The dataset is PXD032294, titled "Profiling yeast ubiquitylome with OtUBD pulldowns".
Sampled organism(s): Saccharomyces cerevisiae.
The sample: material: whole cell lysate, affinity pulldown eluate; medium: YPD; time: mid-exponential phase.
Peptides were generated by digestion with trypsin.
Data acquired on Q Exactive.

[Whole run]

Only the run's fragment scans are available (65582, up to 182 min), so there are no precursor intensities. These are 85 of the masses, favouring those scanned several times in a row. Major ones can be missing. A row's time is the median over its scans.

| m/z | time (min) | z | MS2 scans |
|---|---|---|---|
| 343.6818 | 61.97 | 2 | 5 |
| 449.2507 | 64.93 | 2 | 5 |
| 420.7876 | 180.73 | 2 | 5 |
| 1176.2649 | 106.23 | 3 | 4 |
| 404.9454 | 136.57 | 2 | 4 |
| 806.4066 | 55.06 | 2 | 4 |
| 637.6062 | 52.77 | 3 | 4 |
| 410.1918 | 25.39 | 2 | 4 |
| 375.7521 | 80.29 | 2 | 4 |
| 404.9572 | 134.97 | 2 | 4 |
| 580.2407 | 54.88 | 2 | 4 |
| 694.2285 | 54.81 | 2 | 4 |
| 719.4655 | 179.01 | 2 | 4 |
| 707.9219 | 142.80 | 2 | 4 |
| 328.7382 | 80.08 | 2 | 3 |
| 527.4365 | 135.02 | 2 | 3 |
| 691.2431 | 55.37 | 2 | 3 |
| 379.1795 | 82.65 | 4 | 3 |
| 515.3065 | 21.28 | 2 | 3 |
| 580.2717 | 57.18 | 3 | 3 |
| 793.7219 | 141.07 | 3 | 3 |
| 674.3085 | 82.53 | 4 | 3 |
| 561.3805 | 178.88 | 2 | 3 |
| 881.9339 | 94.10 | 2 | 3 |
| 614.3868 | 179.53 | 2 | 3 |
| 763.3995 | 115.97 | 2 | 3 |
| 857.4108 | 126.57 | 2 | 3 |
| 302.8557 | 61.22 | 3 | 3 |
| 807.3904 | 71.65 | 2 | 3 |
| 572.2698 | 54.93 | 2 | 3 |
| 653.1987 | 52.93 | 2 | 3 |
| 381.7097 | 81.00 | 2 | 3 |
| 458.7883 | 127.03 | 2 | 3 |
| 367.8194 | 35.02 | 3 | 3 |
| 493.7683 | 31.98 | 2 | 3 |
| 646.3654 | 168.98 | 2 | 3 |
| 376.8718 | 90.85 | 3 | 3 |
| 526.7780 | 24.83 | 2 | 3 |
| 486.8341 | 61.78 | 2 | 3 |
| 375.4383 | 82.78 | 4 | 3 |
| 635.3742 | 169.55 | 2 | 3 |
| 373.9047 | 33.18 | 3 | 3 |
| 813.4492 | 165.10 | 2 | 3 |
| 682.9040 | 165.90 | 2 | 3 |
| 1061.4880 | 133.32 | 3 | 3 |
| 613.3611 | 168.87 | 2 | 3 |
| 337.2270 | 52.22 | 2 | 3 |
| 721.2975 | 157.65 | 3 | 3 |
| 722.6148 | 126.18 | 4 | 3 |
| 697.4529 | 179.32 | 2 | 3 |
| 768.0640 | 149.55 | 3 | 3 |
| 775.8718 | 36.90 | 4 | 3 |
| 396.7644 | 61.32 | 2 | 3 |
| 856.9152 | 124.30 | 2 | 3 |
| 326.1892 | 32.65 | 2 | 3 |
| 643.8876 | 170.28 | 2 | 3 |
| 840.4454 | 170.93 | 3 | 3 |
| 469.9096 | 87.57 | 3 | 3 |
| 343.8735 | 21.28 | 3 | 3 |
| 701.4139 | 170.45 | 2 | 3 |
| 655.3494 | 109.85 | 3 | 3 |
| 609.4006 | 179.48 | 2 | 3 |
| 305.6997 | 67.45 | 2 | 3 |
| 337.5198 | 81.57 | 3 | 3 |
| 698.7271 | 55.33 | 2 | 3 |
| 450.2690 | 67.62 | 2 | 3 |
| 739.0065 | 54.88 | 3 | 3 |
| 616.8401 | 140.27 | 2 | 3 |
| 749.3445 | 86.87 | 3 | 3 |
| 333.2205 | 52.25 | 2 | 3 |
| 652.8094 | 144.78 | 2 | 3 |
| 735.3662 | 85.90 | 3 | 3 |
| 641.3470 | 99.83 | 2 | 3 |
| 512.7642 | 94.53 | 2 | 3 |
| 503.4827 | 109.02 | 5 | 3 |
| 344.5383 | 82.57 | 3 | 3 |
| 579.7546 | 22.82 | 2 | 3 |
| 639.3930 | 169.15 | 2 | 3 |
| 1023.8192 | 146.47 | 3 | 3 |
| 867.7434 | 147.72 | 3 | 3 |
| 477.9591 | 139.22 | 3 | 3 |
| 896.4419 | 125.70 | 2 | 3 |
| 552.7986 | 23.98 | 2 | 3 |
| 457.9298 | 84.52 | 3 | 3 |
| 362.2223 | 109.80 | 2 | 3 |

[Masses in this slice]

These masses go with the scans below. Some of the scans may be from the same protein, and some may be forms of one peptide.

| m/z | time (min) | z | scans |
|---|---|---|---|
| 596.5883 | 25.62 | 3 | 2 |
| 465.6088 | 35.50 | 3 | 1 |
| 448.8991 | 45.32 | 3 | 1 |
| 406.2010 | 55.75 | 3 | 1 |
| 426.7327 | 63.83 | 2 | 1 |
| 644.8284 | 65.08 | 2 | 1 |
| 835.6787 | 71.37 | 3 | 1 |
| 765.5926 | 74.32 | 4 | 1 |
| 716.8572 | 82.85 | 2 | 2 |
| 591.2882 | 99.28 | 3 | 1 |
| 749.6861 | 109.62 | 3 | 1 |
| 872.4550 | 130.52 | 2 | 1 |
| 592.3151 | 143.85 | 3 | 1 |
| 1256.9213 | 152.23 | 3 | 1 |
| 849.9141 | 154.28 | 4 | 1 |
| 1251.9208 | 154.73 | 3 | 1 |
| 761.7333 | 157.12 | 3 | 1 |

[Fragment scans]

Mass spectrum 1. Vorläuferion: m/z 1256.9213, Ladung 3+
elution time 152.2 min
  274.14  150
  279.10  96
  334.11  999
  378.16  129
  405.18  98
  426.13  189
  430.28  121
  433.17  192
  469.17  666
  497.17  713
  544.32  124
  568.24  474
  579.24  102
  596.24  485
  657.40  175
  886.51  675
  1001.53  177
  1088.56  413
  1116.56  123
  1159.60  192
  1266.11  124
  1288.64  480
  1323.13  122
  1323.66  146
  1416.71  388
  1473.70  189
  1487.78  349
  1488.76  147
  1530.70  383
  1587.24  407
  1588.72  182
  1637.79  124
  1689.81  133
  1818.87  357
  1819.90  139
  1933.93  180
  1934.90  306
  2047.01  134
Best hit: AM(+15.99)DYVLDDNADEGLALLDESDAKEASDQTINALAR
Estimated probability: 99%
From: IML2-like protein YKR018C (YKR018C, P36114) (or a close relative)
Labelled peaks:
430.28 → y4
544.32 → y5
657.40 → y6
886.51 → y8
1001.53 → y9
1088.56 → y10
1159.60 → y11
1288.64 → y12
1416.71 → y13
1487.78 → y14
1689.81 → y16
1818.87 → y17
1933.93 → y18
2047.01 → y19
1323.13 → y25²⁺
1530.70 → y29²⁺
1587.24 → y30²⁺
334.11 → b3
497.17 → b4
596.24 → b5
469.17 → a4
568.24 → a5
279.10 → internal DY
378.16 → internal DYV
426.13 → internal M(+15.99)DY

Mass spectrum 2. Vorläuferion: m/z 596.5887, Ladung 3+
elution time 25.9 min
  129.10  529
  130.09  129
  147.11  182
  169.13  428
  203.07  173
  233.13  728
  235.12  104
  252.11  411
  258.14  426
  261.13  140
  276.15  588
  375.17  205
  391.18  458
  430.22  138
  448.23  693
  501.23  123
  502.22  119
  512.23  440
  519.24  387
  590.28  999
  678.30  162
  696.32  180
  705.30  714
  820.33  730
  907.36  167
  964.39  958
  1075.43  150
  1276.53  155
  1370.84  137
Best hit: M(+15.99)LNHPSQGSDDAQDEK
Estimated probability: 99%
From: Peptide transporter PTR2 (PTR2, P32901)
Labelled peaks:
147.11 → y1
276.15 → y2
391.18 → y3
519.24 → y4
590.28 → y5
705.30 → y6
820.33 → y7
907.36 → y8
964.39 → y9
1276.53 → y12
261.13 → b2
512.23 → b4
696.32 → b6
129.10 → y1-H2O
130.09 → y1-NH3
258.14 → y2-H2O
501.23 → y4-H2O
502.22 → y4-NH3
448.23 → b4-CH4SO
678.30 → b6-H2O
233.13 → a2
203.07 → internal SD
235.12 → internal HP
252.11 → internal NH

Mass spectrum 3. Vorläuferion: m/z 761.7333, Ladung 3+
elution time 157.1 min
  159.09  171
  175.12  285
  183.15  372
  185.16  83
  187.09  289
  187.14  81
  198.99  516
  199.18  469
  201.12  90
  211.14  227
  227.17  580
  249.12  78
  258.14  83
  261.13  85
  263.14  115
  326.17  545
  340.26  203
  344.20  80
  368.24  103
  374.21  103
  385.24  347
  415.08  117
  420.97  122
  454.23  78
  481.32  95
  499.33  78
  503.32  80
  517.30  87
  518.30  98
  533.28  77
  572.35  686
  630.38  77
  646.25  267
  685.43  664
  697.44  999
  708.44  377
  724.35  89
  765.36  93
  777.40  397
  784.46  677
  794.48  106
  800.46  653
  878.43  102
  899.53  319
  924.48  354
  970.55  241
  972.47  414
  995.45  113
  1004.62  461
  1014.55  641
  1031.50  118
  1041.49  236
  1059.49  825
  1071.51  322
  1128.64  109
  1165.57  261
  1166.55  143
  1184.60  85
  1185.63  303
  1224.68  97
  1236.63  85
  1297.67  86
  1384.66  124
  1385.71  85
Best hit: LLREPVC(+45.99)DSPLDVDIGNIIR
Estimated probability: 99%
From: Ubiquitin-conjugating enzyme E2-21 kDa (PEX4, P29340)
Labelled peaks:
175.12 → y1
572.35 → y5
685.43 → y6
800.46 → y7
899.53 → y8
1014.55 → y9
1224.68 → y11
227.17 → b2
708.44 → b6
972.47 → b8
1059.49 → b9
1384.66 → b12
1041.49 → b9-H2O
199.18 → a2
1031.50 → a9
326.17 → internal EPV

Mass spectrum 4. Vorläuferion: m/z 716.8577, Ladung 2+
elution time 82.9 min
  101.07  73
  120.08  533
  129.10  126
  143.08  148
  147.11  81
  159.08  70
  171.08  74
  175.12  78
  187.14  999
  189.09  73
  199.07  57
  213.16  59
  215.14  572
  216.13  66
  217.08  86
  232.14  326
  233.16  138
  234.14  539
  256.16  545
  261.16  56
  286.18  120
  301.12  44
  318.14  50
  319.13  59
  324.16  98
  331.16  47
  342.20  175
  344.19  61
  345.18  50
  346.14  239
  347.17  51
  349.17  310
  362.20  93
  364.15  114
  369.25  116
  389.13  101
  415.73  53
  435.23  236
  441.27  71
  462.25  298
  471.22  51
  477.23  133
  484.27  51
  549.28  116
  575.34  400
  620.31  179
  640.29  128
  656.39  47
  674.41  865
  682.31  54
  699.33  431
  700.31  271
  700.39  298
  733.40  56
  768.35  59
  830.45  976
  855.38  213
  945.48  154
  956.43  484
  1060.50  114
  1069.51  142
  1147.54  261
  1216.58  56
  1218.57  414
Best hit: TLASDDPIANPYR
Estimated probability: 99%
From: Ubiquitin-conjugating enzyme E2-21 kDa (PEX4, P29340)
Labelled peaks:
175.12 → y1
435.23 → y3
549.28 → y4
620.31 → y5
733.40 → y6
830.45 → y7
415.73 → y7²⁺
945.48 → y8
1060.50 → y9
1147.54 → y10
1218.57 → y11
215.14 → b2
286.18 → b3
700.31 → b7
187.14 → a2
389.13 → internal ASDD

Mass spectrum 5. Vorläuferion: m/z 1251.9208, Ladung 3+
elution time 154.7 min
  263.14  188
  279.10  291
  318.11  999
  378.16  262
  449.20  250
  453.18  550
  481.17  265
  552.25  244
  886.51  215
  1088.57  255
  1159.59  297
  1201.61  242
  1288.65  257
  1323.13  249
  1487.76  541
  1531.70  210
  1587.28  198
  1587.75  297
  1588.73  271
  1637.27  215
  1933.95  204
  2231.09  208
Best hit: AMDYVLDDNADEGLALLDESDAKEASDQTINALAR with an M+1 precursor
Estimated probability: 70%
Alternative assignments: AMDYVLDDN(+0.98)ADEGLALLDESDAKEASDQTINALAR, 20%
From: IML2-like protein YKR018C (YKR018C, P36114) (or a close relative)
Labelled peaks (top candidate):
886.51 → y8
1088.57 → y10
1159.59 → y11
1288.65 → y12
1487.76 → y14
2231.09 → y21
1323.13 → y25²⁺
1587.28 → y30²⁺
318.11 → b3
481.17 → b4
453.18 → a4
263.14 → internal YV
279.10 → internal DY
378.16 → internal DYV

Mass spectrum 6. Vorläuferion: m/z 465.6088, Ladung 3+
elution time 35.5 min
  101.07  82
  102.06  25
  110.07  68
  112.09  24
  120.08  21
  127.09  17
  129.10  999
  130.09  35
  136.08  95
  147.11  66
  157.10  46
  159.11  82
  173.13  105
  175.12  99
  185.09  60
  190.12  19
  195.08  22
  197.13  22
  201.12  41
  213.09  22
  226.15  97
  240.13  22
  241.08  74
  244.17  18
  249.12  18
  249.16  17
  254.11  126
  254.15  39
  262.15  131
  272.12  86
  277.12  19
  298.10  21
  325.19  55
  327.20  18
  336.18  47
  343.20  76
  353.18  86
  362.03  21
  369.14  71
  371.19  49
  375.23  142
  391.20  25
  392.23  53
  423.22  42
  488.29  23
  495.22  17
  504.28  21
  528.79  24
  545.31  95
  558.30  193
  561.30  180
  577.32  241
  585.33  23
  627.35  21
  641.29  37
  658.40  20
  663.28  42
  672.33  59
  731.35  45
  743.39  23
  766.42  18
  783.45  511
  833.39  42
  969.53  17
Best hit: LKPSSVPKPSQAR
Estimated probability: 99%
From: NAD(+) kinase (UTR1, P21373)
Labelled peaks:
175.12 → y1
558.30 → y5
783.45 → y7
392.23 → y7²⁺
969.53 → y9
528.79 → y10²⁺
577.32 → y11²⁺
766.42 → y7-NH3
254.11 → internal PSS-H2O
272.12 → internal PSS
371.19 → internal PSSV
101.07 → immonium Q
112.09 → immonium R-NH3

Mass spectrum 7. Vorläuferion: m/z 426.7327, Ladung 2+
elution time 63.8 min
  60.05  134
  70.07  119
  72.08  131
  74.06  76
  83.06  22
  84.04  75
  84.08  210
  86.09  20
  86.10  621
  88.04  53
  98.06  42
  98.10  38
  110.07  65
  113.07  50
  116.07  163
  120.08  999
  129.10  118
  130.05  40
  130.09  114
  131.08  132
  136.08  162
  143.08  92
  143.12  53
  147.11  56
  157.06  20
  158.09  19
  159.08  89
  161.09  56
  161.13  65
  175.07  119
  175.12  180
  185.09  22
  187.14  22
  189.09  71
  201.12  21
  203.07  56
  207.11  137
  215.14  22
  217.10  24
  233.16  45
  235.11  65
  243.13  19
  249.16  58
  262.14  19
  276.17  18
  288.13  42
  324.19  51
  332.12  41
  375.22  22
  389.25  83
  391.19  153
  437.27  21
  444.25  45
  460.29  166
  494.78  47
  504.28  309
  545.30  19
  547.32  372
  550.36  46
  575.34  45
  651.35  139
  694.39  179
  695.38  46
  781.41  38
Best hit: ASFSALTR
Estimated probability: 99%
From: Vacuolar amino acid transporter 6 (AVT6, P40074)
Labelled peaks:
175.12 → y1
276.17 → y2
389.25 → y3
460.29 → y4
547.32 → y5
694.39 → y6
159.08 → b2
158.09 → y1-NH3
288.13 → b3-H2O
131.08 → a2
187.14 → internal LT-CO
207.11 → internal SF-CO
215.14 → internal LT
217.10 → internal SF-H2O
235.11 → internal SF
60.05 → immonium S
74.06 → immonium T
86.10 → immonium L/I
120.08 → immonium F

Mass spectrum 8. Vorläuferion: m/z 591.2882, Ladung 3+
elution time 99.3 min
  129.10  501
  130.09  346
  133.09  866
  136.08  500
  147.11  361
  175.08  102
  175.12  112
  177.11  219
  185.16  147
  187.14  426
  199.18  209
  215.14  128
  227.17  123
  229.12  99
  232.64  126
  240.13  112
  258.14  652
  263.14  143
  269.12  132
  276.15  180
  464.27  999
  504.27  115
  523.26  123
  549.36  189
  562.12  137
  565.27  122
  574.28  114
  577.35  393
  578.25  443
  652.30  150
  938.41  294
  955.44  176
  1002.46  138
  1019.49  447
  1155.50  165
Best hit: RLGHIQEGC(+45.99)DILDEK
Estimated probability: 99%
From: IML2-like protein YKR018C (YKR018C, P36114) (or a close relative)
Labelled peaks:
147.11 → y1
276.15 → y2
504.27 → y4
938.41 → y8
464.27 → b4
232.64 → b4²⁺
577.35 → b5
1155.50 → b10
578.25 → b10²⁺
129.10 → y1-H2O
130.09 → y1-NH3
258.14 → y2-H2O
549.36 → a5
199.18 → internal IL-CO
227.17 → internal IL
229.12 → internal DI

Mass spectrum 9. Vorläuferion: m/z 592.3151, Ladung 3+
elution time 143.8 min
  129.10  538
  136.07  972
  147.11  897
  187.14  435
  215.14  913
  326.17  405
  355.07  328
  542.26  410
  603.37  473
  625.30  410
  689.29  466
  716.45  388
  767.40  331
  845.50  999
Best hit: KSYYM(+15.99)LQEILETIK
Estimated probability: 90%
From: IML2-like protein YKR018C (YKR018C, P36114) (or a close relative)
Labelled peaks:
147.11 → y1
603.37 → y5
716.45 → y6
845.50 → y7
542.26 → b4
689.29 → b5
129.10 → y1-H2O
625.30 → b5-CH4SO
187.14 → internal TI-CO
215.14 → internal TI
136.07 → immonium Y

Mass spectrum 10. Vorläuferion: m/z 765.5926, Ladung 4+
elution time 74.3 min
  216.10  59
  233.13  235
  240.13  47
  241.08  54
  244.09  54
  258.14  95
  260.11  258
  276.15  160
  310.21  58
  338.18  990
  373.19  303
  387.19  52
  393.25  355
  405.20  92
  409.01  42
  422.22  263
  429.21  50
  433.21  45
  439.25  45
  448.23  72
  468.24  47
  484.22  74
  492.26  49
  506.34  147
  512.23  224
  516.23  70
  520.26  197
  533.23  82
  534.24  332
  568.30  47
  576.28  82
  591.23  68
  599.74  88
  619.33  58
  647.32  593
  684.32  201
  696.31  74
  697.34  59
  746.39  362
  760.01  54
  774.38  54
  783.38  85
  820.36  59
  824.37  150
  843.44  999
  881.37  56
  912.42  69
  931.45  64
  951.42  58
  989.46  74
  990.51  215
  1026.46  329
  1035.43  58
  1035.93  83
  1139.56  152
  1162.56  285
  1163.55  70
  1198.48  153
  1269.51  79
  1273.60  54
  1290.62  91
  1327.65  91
Relative to scan 2, the neutral mass is about 1271.60 Da heavier. Recurring here: scan 2's b4, b6 and y2.
Best hit: M(+15.99)LNHPSQGSDDAQDEKQGDFPVIEEEK
Estimated probability: 99%
From: Peptide transporter PTR2 (PTR2, P32901)
Labelled peaks:
276.15 → y2
405.20 → y3
534.24 → y4
647.32 → y5
746.39 → y6
843.44 → y7
422.22 → y7²⁺
990.51 → y8
1162.56 → y10
1290.62 → y11
774.38 → y13²⁺
931.45 → y16²⁺
512.23 → b4
696.31 → b6
824.37 → b7
1198.48 → b11
599.74 → b11²⁺
1269.51 → b12
1035.43 → b19²⁺
258.14 → y2-H2O
387.19 → y3-H2O
516.23 → y4-H2O
1273.60 → y11-NH3
448.23 → b4-CH4SO
533.23 → b10-H2O²⁺
591.23 → b11-NH3²⁺
233.13 → a2
216.10 → internal SQ
244.09 → internal QD
310.21 → internal PVI
429.21 → internal KQGD
439.25 → internal PVIE
568.30 → internal PVIEE
697.34 → internal PVIEEE
1035.93 → b19²⁺ isotope

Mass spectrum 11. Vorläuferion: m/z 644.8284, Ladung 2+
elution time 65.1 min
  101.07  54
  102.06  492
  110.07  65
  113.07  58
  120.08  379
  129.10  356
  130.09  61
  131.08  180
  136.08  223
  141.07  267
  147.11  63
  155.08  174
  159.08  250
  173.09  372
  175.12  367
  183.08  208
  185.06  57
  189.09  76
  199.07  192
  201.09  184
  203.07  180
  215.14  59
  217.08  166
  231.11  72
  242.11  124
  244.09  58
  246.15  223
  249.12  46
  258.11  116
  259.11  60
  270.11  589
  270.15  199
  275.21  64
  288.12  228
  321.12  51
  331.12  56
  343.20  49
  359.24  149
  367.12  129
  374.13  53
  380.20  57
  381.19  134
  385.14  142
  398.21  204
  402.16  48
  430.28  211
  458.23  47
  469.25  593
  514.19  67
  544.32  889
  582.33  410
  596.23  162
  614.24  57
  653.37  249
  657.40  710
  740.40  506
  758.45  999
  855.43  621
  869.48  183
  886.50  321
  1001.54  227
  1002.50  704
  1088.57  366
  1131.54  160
Compared with scan 1, this peptide measures about 2480.10 Da lighter. Recurring here: scan 1's y4, y5, y6, y8, y9 and y10.
Best hit: EASDQTINALAR
Estimated probability: 99%
From: IML2-like protein YKR018C (YKR018C, P36114) (or a close relative)
Labelled peaks:
175.12 → y1
246.15 → y2
359.24 → y3
430.28 → y4
544.32 → y5
657.40 → y6
758.45 → y7
886.50 → y8
1001.54 → y9
1088.57 → y10
201.09 → b2
288.12 → b3
869.48 → y8-NH3
183.08 → b2-H2O
270.11 → b3-H2O
385.14 → b4-H2O
614.24 → b6-H2O
102.06 → a1
173.09 → a2
131.08 → internal AS-CO
141.07 → internal AS-H2O
159.08 → internal AS
185.06 → internal SD-H2O
203.07 → internal SD
215.14 → internal TI
244.09 → internal DQ
331.12 → internal SDQ
343.20 → internal QTI
402.16 → internal ASDQ
458.23 → internal DQTI
101.07 → immonium Q

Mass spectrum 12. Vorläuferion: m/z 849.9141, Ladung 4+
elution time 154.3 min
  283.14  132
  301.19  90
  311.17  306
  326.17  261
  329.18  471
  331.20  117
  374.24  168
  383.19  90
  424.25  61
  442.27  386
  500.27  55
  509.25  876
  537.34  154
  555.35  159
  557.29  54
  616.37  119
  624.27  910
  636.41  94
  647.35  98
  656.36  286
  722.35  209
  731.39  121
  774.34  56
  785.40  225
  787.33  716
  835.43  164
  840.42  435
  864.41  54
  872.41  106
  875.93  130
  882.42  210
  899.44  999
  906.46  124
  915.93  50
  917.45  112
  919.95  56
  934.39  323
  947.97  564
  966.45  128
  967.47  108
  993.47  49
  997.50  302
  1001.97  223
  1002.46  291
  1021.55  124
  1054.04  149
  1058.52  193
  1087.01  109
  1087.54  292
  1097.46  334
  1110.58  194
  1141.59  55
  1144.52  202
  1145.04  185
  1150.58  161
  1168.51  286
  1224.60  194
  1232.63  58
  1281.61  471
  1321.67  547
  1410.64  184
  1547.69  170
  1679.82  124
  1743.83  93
Best hit: KEELGVENPLDGIATSPVHEIAYFYN(+0.98)GYNR
Estimated probability: 99%
From: IML2-like protein YKR018C (YKR018C, P36114)
Labelled peaks:
509.25 → y4
624.27 → y5
787.33 → y6
934.39 → y7
1097.46 → y8
1168.51 → y9
1410.64 → y11
1547.69 → y12
774.34 → y12²⁺
1743.83 → y14
872.41 → y14²⁺
915.93 → y15²⁺
966.45 → y16²⁺
1001.97 → y17²⁺
1087.01 → y19²⁺
1144.52 → y20²⁺
500.27 → b4
557.29 → b5
656.36 → b6
785.40 → b7
899.44 → b8
1224.60 → b11
1281.61 → b12
875.93 → b17²⁺
1058.52 → b20²⁺
1150.58 → b22²⁺
993.47 → y17-NH3²⁺
882.42 → b8-NH3
1141.59 → b22-H2O²⁺
326.17 → internal PLD
383.19 → internal PLDG

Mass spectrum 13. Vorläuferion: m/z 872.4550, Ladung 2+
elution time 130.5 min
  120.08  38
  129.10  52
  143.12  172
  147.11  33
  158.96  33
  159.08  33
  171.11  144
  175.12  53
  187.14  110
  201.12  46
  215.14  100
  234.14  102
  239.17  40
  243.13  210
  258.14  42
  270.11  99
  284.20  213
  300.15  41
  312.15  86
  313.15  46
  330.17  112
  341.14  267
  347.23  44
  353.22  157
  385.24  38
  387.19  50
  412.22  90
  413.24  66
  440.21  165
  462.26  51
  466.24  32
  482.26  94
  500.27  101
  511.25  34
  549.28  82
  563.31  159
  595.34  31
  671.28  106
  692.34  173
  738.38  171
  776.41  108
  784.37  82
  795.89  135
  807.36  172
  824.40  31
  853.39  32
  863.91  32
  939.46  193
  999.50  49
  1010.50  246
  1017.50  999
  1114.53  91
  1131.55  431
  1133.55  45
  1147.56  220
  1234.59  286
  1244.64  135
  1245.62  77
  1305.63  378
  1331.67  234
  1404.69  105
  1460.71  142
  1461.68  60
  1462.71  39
Best hit: GIIESLNPIDETDLSK
Estimated probability: 99%
From: Ubiquitin-conjugating enzyme E2-21 kDa (PEX4, P29340)
Labelled peaks:
147.11 → y1
234.14 → y2
347.23 → y3
462.26 → y4
563.31 → y5
692.34 → y6
1017.50 → y9
1131.55 → y10
1244.64 → y11
1331.67 → y12
1460.71 → y13
171.11 → b2
284.20 → b3
413.24 → b4
500.27 → b5
129.10 → y1-H2O
999.50 → y9-H2O
1114.53 → y10-NH3
482.26 → b5-H2O
595.34 → b6-H2O
143.12 → a2
385.24 → a4
201.12 → internal SL
215.14 → internal IE-CO
243.13 → internal IE
312.15 → internal IES-H2O
330.17 → internal IES
412.22 → internal SLNP
440.21 → internal NPID
671.28 → internal PIDETD

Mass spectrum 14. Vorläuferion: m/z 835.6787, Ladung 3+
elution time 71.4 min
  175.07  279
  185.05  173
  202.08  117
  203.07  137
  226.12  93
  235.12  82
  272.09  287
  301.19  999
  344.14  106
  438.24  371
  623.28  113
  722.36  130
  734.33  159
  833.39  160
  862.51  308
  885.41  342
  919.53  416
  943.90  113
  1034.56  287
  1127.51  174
Best hit: DSSNSEDSEDEEM(+15.99)DGPTLLHPGK
Estimated probability: 90%
From: IML2-like protein YKR018C (YKR018C, P36114) (or a close relative)
Labelled peaks:
301.19 → y3
438.24 → y4
862.51 → y8
919.53 → y9
1034.56 → y10
203.07 → b2
185.05 → b2-H2O
272.09 → b3-H2O
175.07 → a2
202.08 → internal SN
235.12 → internal HP
Likely interfering peptide: LDDEANQYVEATM(+15.99)R (2+), giving b3 344.14, y5 623.28, y7 885.41, y9 1127.51

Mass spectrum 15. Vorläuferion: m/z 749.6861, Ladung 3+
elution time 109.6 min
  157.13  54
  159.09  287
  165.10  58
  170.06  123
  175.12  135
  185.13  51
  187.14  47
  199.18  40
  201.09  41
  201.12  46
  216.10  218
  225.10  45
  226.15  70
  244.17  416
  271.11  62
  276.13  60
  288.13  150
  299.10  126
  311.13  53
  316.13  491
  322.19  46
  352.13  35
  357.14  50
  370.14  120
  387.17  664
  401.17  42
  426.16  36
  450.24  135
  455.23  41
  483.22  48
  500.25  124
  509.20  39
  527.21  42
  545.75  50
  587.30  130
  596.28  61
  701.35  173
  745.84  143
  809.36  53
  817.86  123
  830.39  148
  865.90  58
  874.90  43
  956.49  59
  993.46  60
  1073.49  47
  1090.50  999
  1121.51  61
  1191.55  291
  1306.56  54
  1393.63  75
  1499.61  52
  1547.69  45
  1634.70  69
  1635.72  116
Best hit: WEAIISGPSDTPYENHQFR
Estimated probability: 99%
From: Ubiquitin-conjugating enzyme E2-21 kDa (PEX4, P29340)
Labelled peaks:
175.12 → y1
322.19 → y2
450.24 → y3
587.30 → y4
701.35 → y5
830.39 → y6
993.46 → y7
1090.50 → y8
545.75 → y8²⁺
1191.55 → y9
596.28 → y9²⁺
1306.56 → y10
1393.63 → y11
745.84 → y12²⁺
1547.69 → y13
1634.70 → y14
817.86 → y14²⁺
316.13 → b2
387.17 → b3
500.25 → b4
1073.49 → y8-NH3
865.90 → y15-NH3²⁺
288.13 → a2
157.13 → internal AI-CO
185.13 → internal AI
201.09 → internal EA
201.12 → internal IS
276.13 → internal QF
357.14 → internal GPSD
401.17 → internal PSDT
159.09 → immonium W

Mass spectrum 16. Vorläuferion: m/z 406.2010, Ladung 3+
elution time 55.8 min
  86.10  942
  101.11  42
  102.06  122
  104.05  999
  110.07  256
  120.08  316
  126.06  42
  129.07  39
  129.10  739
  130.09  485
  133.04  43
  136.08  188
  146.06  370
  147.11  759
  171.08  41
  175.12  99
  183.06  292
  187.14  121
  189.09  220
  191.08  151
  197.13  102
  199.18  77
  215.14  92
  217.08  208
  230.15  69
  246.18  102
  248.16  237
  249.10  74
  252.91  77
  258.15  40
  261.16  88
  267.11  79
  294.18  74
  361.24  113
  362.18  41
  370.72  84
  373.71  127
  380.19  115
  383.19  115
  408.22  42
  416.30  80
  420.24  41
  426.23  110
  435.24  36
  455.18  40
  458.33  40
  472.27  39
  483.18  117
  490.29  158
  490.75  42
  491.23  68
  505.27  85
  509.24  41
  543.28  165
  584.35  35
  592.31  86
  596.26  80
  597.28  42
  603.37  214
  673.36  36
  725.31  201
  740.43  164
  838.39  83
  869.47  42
Best hit: MSEEHLELTK
Estimated probability: 99%
From: IML2-like protein YKR018C (YKR018C, P36114) (or a close relative)
Labelled peaks:
147.11 → y1
248.16 → y2
361.24 → y3
490.29 → y4
603.37 → y5
740.43 → y6
370.72 → y6²⁺
869.47 → y7
435.24 → y7²⁺
543.28 → y9²⁺
129.10 → y1-H2O
130.09 → y1-NH3
230.15 → y2-H2O
472.27 → y4-H2O
426.23 → y7-H2O²⁺
490.75 → y8-H2O²⁺
191.08 → a2
187.14 → internal LT-CO
189.09 → internal SE-CO
197.13 → internal LT-H2O
215.14 → internal LT
217.08 → internal SE
249.10 → internal EH-H2O
267.11 → internal EH
362.18 → internal EHL-H2O
380.19 → internal EHL
483.18 → internal SEEH
509.24 → internal EEHL
86.10 → immonium L/I
101.11 → immonium K
102.06 → immonium E
104.05 → immonium M
110.07 → immonium H

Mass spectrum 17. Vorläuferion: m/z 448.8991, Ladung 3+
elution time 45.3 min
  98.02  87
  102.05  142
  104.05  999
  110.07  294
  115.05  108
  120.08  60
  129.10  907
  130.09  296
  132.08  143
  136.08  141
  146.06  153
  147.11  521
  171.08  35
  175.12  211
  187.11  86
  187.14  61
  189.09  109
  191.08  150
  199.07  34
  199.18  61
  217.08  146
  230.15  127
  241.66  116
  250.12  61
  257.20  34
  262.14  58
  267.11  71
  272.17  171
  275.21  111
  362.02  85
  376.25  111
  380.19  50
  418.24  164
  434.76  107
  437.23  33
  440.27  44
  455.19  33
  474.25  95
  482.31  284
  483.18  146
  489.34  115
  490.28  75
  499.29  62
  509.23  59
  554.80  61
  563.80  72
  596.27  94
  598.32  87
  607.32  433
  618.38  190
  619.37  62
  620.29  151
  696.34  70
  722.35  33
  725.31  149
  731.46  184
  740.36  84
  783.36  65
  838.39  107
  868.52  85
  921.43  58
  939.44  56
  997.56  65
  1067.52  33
Against scan 16, the neutral mass is about 128.09 Da heavier. Recurring here: scan 16's y1. Shifted by that mass: that scan's y2 to 376.25 (y3 here), y3 to 489.34 (y4 here), y4 to 618.38 (y5 here), y5 to 731.46 (y6 here), y6 to 868.52 (y7 here).
Best hit: MSEEHLELTKK
Estimated probability: 99%
From: IML2-like protein YKR018C (YKR018C, P36114) (or a close relative)
Labelled peaks:
147.11 → y1
275.21 → y2
376.25 → y3
489.34 → y4
618.38 → y5
731.46 → y6
868.52 → y7
434.76 → y7²⁺
997.56 → y8
499.29 → y8²⁺
563.80 → y9²⁺
607.32 → y10²⁺
129.10 → y1-H2O
130.09 → y1-NH3
257.20 → y2-H2O
490.28 → y8-H2O²⁺
554.80 → y9-H2O²⁺
598.32 → y10-H2O²⁺
191.08 → a2
189.09 → internal SE-CO
199.07 → internal SE-H2O
217.08 → internal SE
230.15 → internal TK
267.11 → internal EH
380.19 → internal EHL
483.18 → internal SEEH
509.23 → internal EEHL
102.05 → immonium E
104.05 → immonium M
110.07 → immonium H

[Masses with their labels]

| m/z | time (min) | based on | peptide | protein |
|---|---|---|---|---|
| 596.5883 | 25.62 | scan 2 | M(+15.99)LNHPSQGSDDAQDEK | PTR2 |
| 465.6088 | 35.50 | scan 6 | LKPSSVPKPSQAR | UTR1 |
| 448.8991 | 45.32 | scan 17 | MSEEHLELTKK | YKR018C (or a close relative) |
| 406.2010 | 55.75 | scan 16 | MSEEHLELTK | YKR018C (or a close relative) |
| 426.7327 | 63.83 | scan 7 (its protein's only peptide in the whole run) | ASFSALTR | AVT6 (rests on one peptide) |
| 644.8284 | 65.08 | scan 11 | EASDQTINALAR | YKR018C (or a close relative) |
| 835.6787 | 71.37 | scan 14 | DSSNSEDSEDEEM(+15.99)DGPTLLHPGK | YKR018C (or a close relative) |
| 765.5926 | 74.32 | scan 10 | M(+15.99)LNHPSQGSDDAQDEKQGDFPVIEEEK | PTR2 |
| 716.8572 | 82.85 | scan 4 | TLASDDPIANPYR | PEX4 |
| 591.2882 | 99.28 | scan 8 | RLGHIQEGC(+45.99)DILDEK | YKR018C (or a close relative) |
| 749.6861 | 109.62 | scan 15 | WEAIISGPSDTPYENHQFR | PEX4 |
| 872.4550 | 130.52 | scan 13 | GIIESLNPIDETDLSK | PEX4 |
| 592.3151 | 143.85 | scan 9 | KSYYM(+15.99)LQEILETIK | YKR018C (or a close relative) |
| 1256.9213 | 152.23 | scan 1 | AM(+15.99)DYVLDDNADEGLALLDESDAKEASDQTINALAR | YKR018C (or a close relative) |
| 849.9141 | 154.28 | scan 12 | KEELGVENPLDGIATSPVHEIAYFYN(+0.98)GYNR | YKR018C |
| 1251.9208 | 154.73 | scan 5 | AMDYVLDDNADEGLALLDESDAKEASDQTINALAR with an M+1 precursor (uncertain) | YKR018C (or a close relative) |
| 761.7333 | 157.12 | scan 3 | LLREPVC(+45.99)DSPLDVDIGNIIR | PEX4 |

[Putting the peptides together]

- Scans 1, 5, 8, 9, 11, 12, 14, 16 and 17: 8 peptides of IML2-like protein YKR018C (YKR018C, P36114). These scans cover residues 38-72, 160-173, 373-395, 557-597 and 628-642 of its 725 residues. 7 of the peptides could also come from a close relative.
- Scans 2 and 10: 2 peptides of Peptide transporter PTR2 (PTR2, P32901). These scans cover residues 1-27 of its 601 residues.
- Scans 3, 4, 13 and 15: 4 peptides of Ubiquitin-conjugating enzyme E2-21 kDa (PEX4, P29340). These scans cover residues 32-79 and 140-159 of its 183 residues.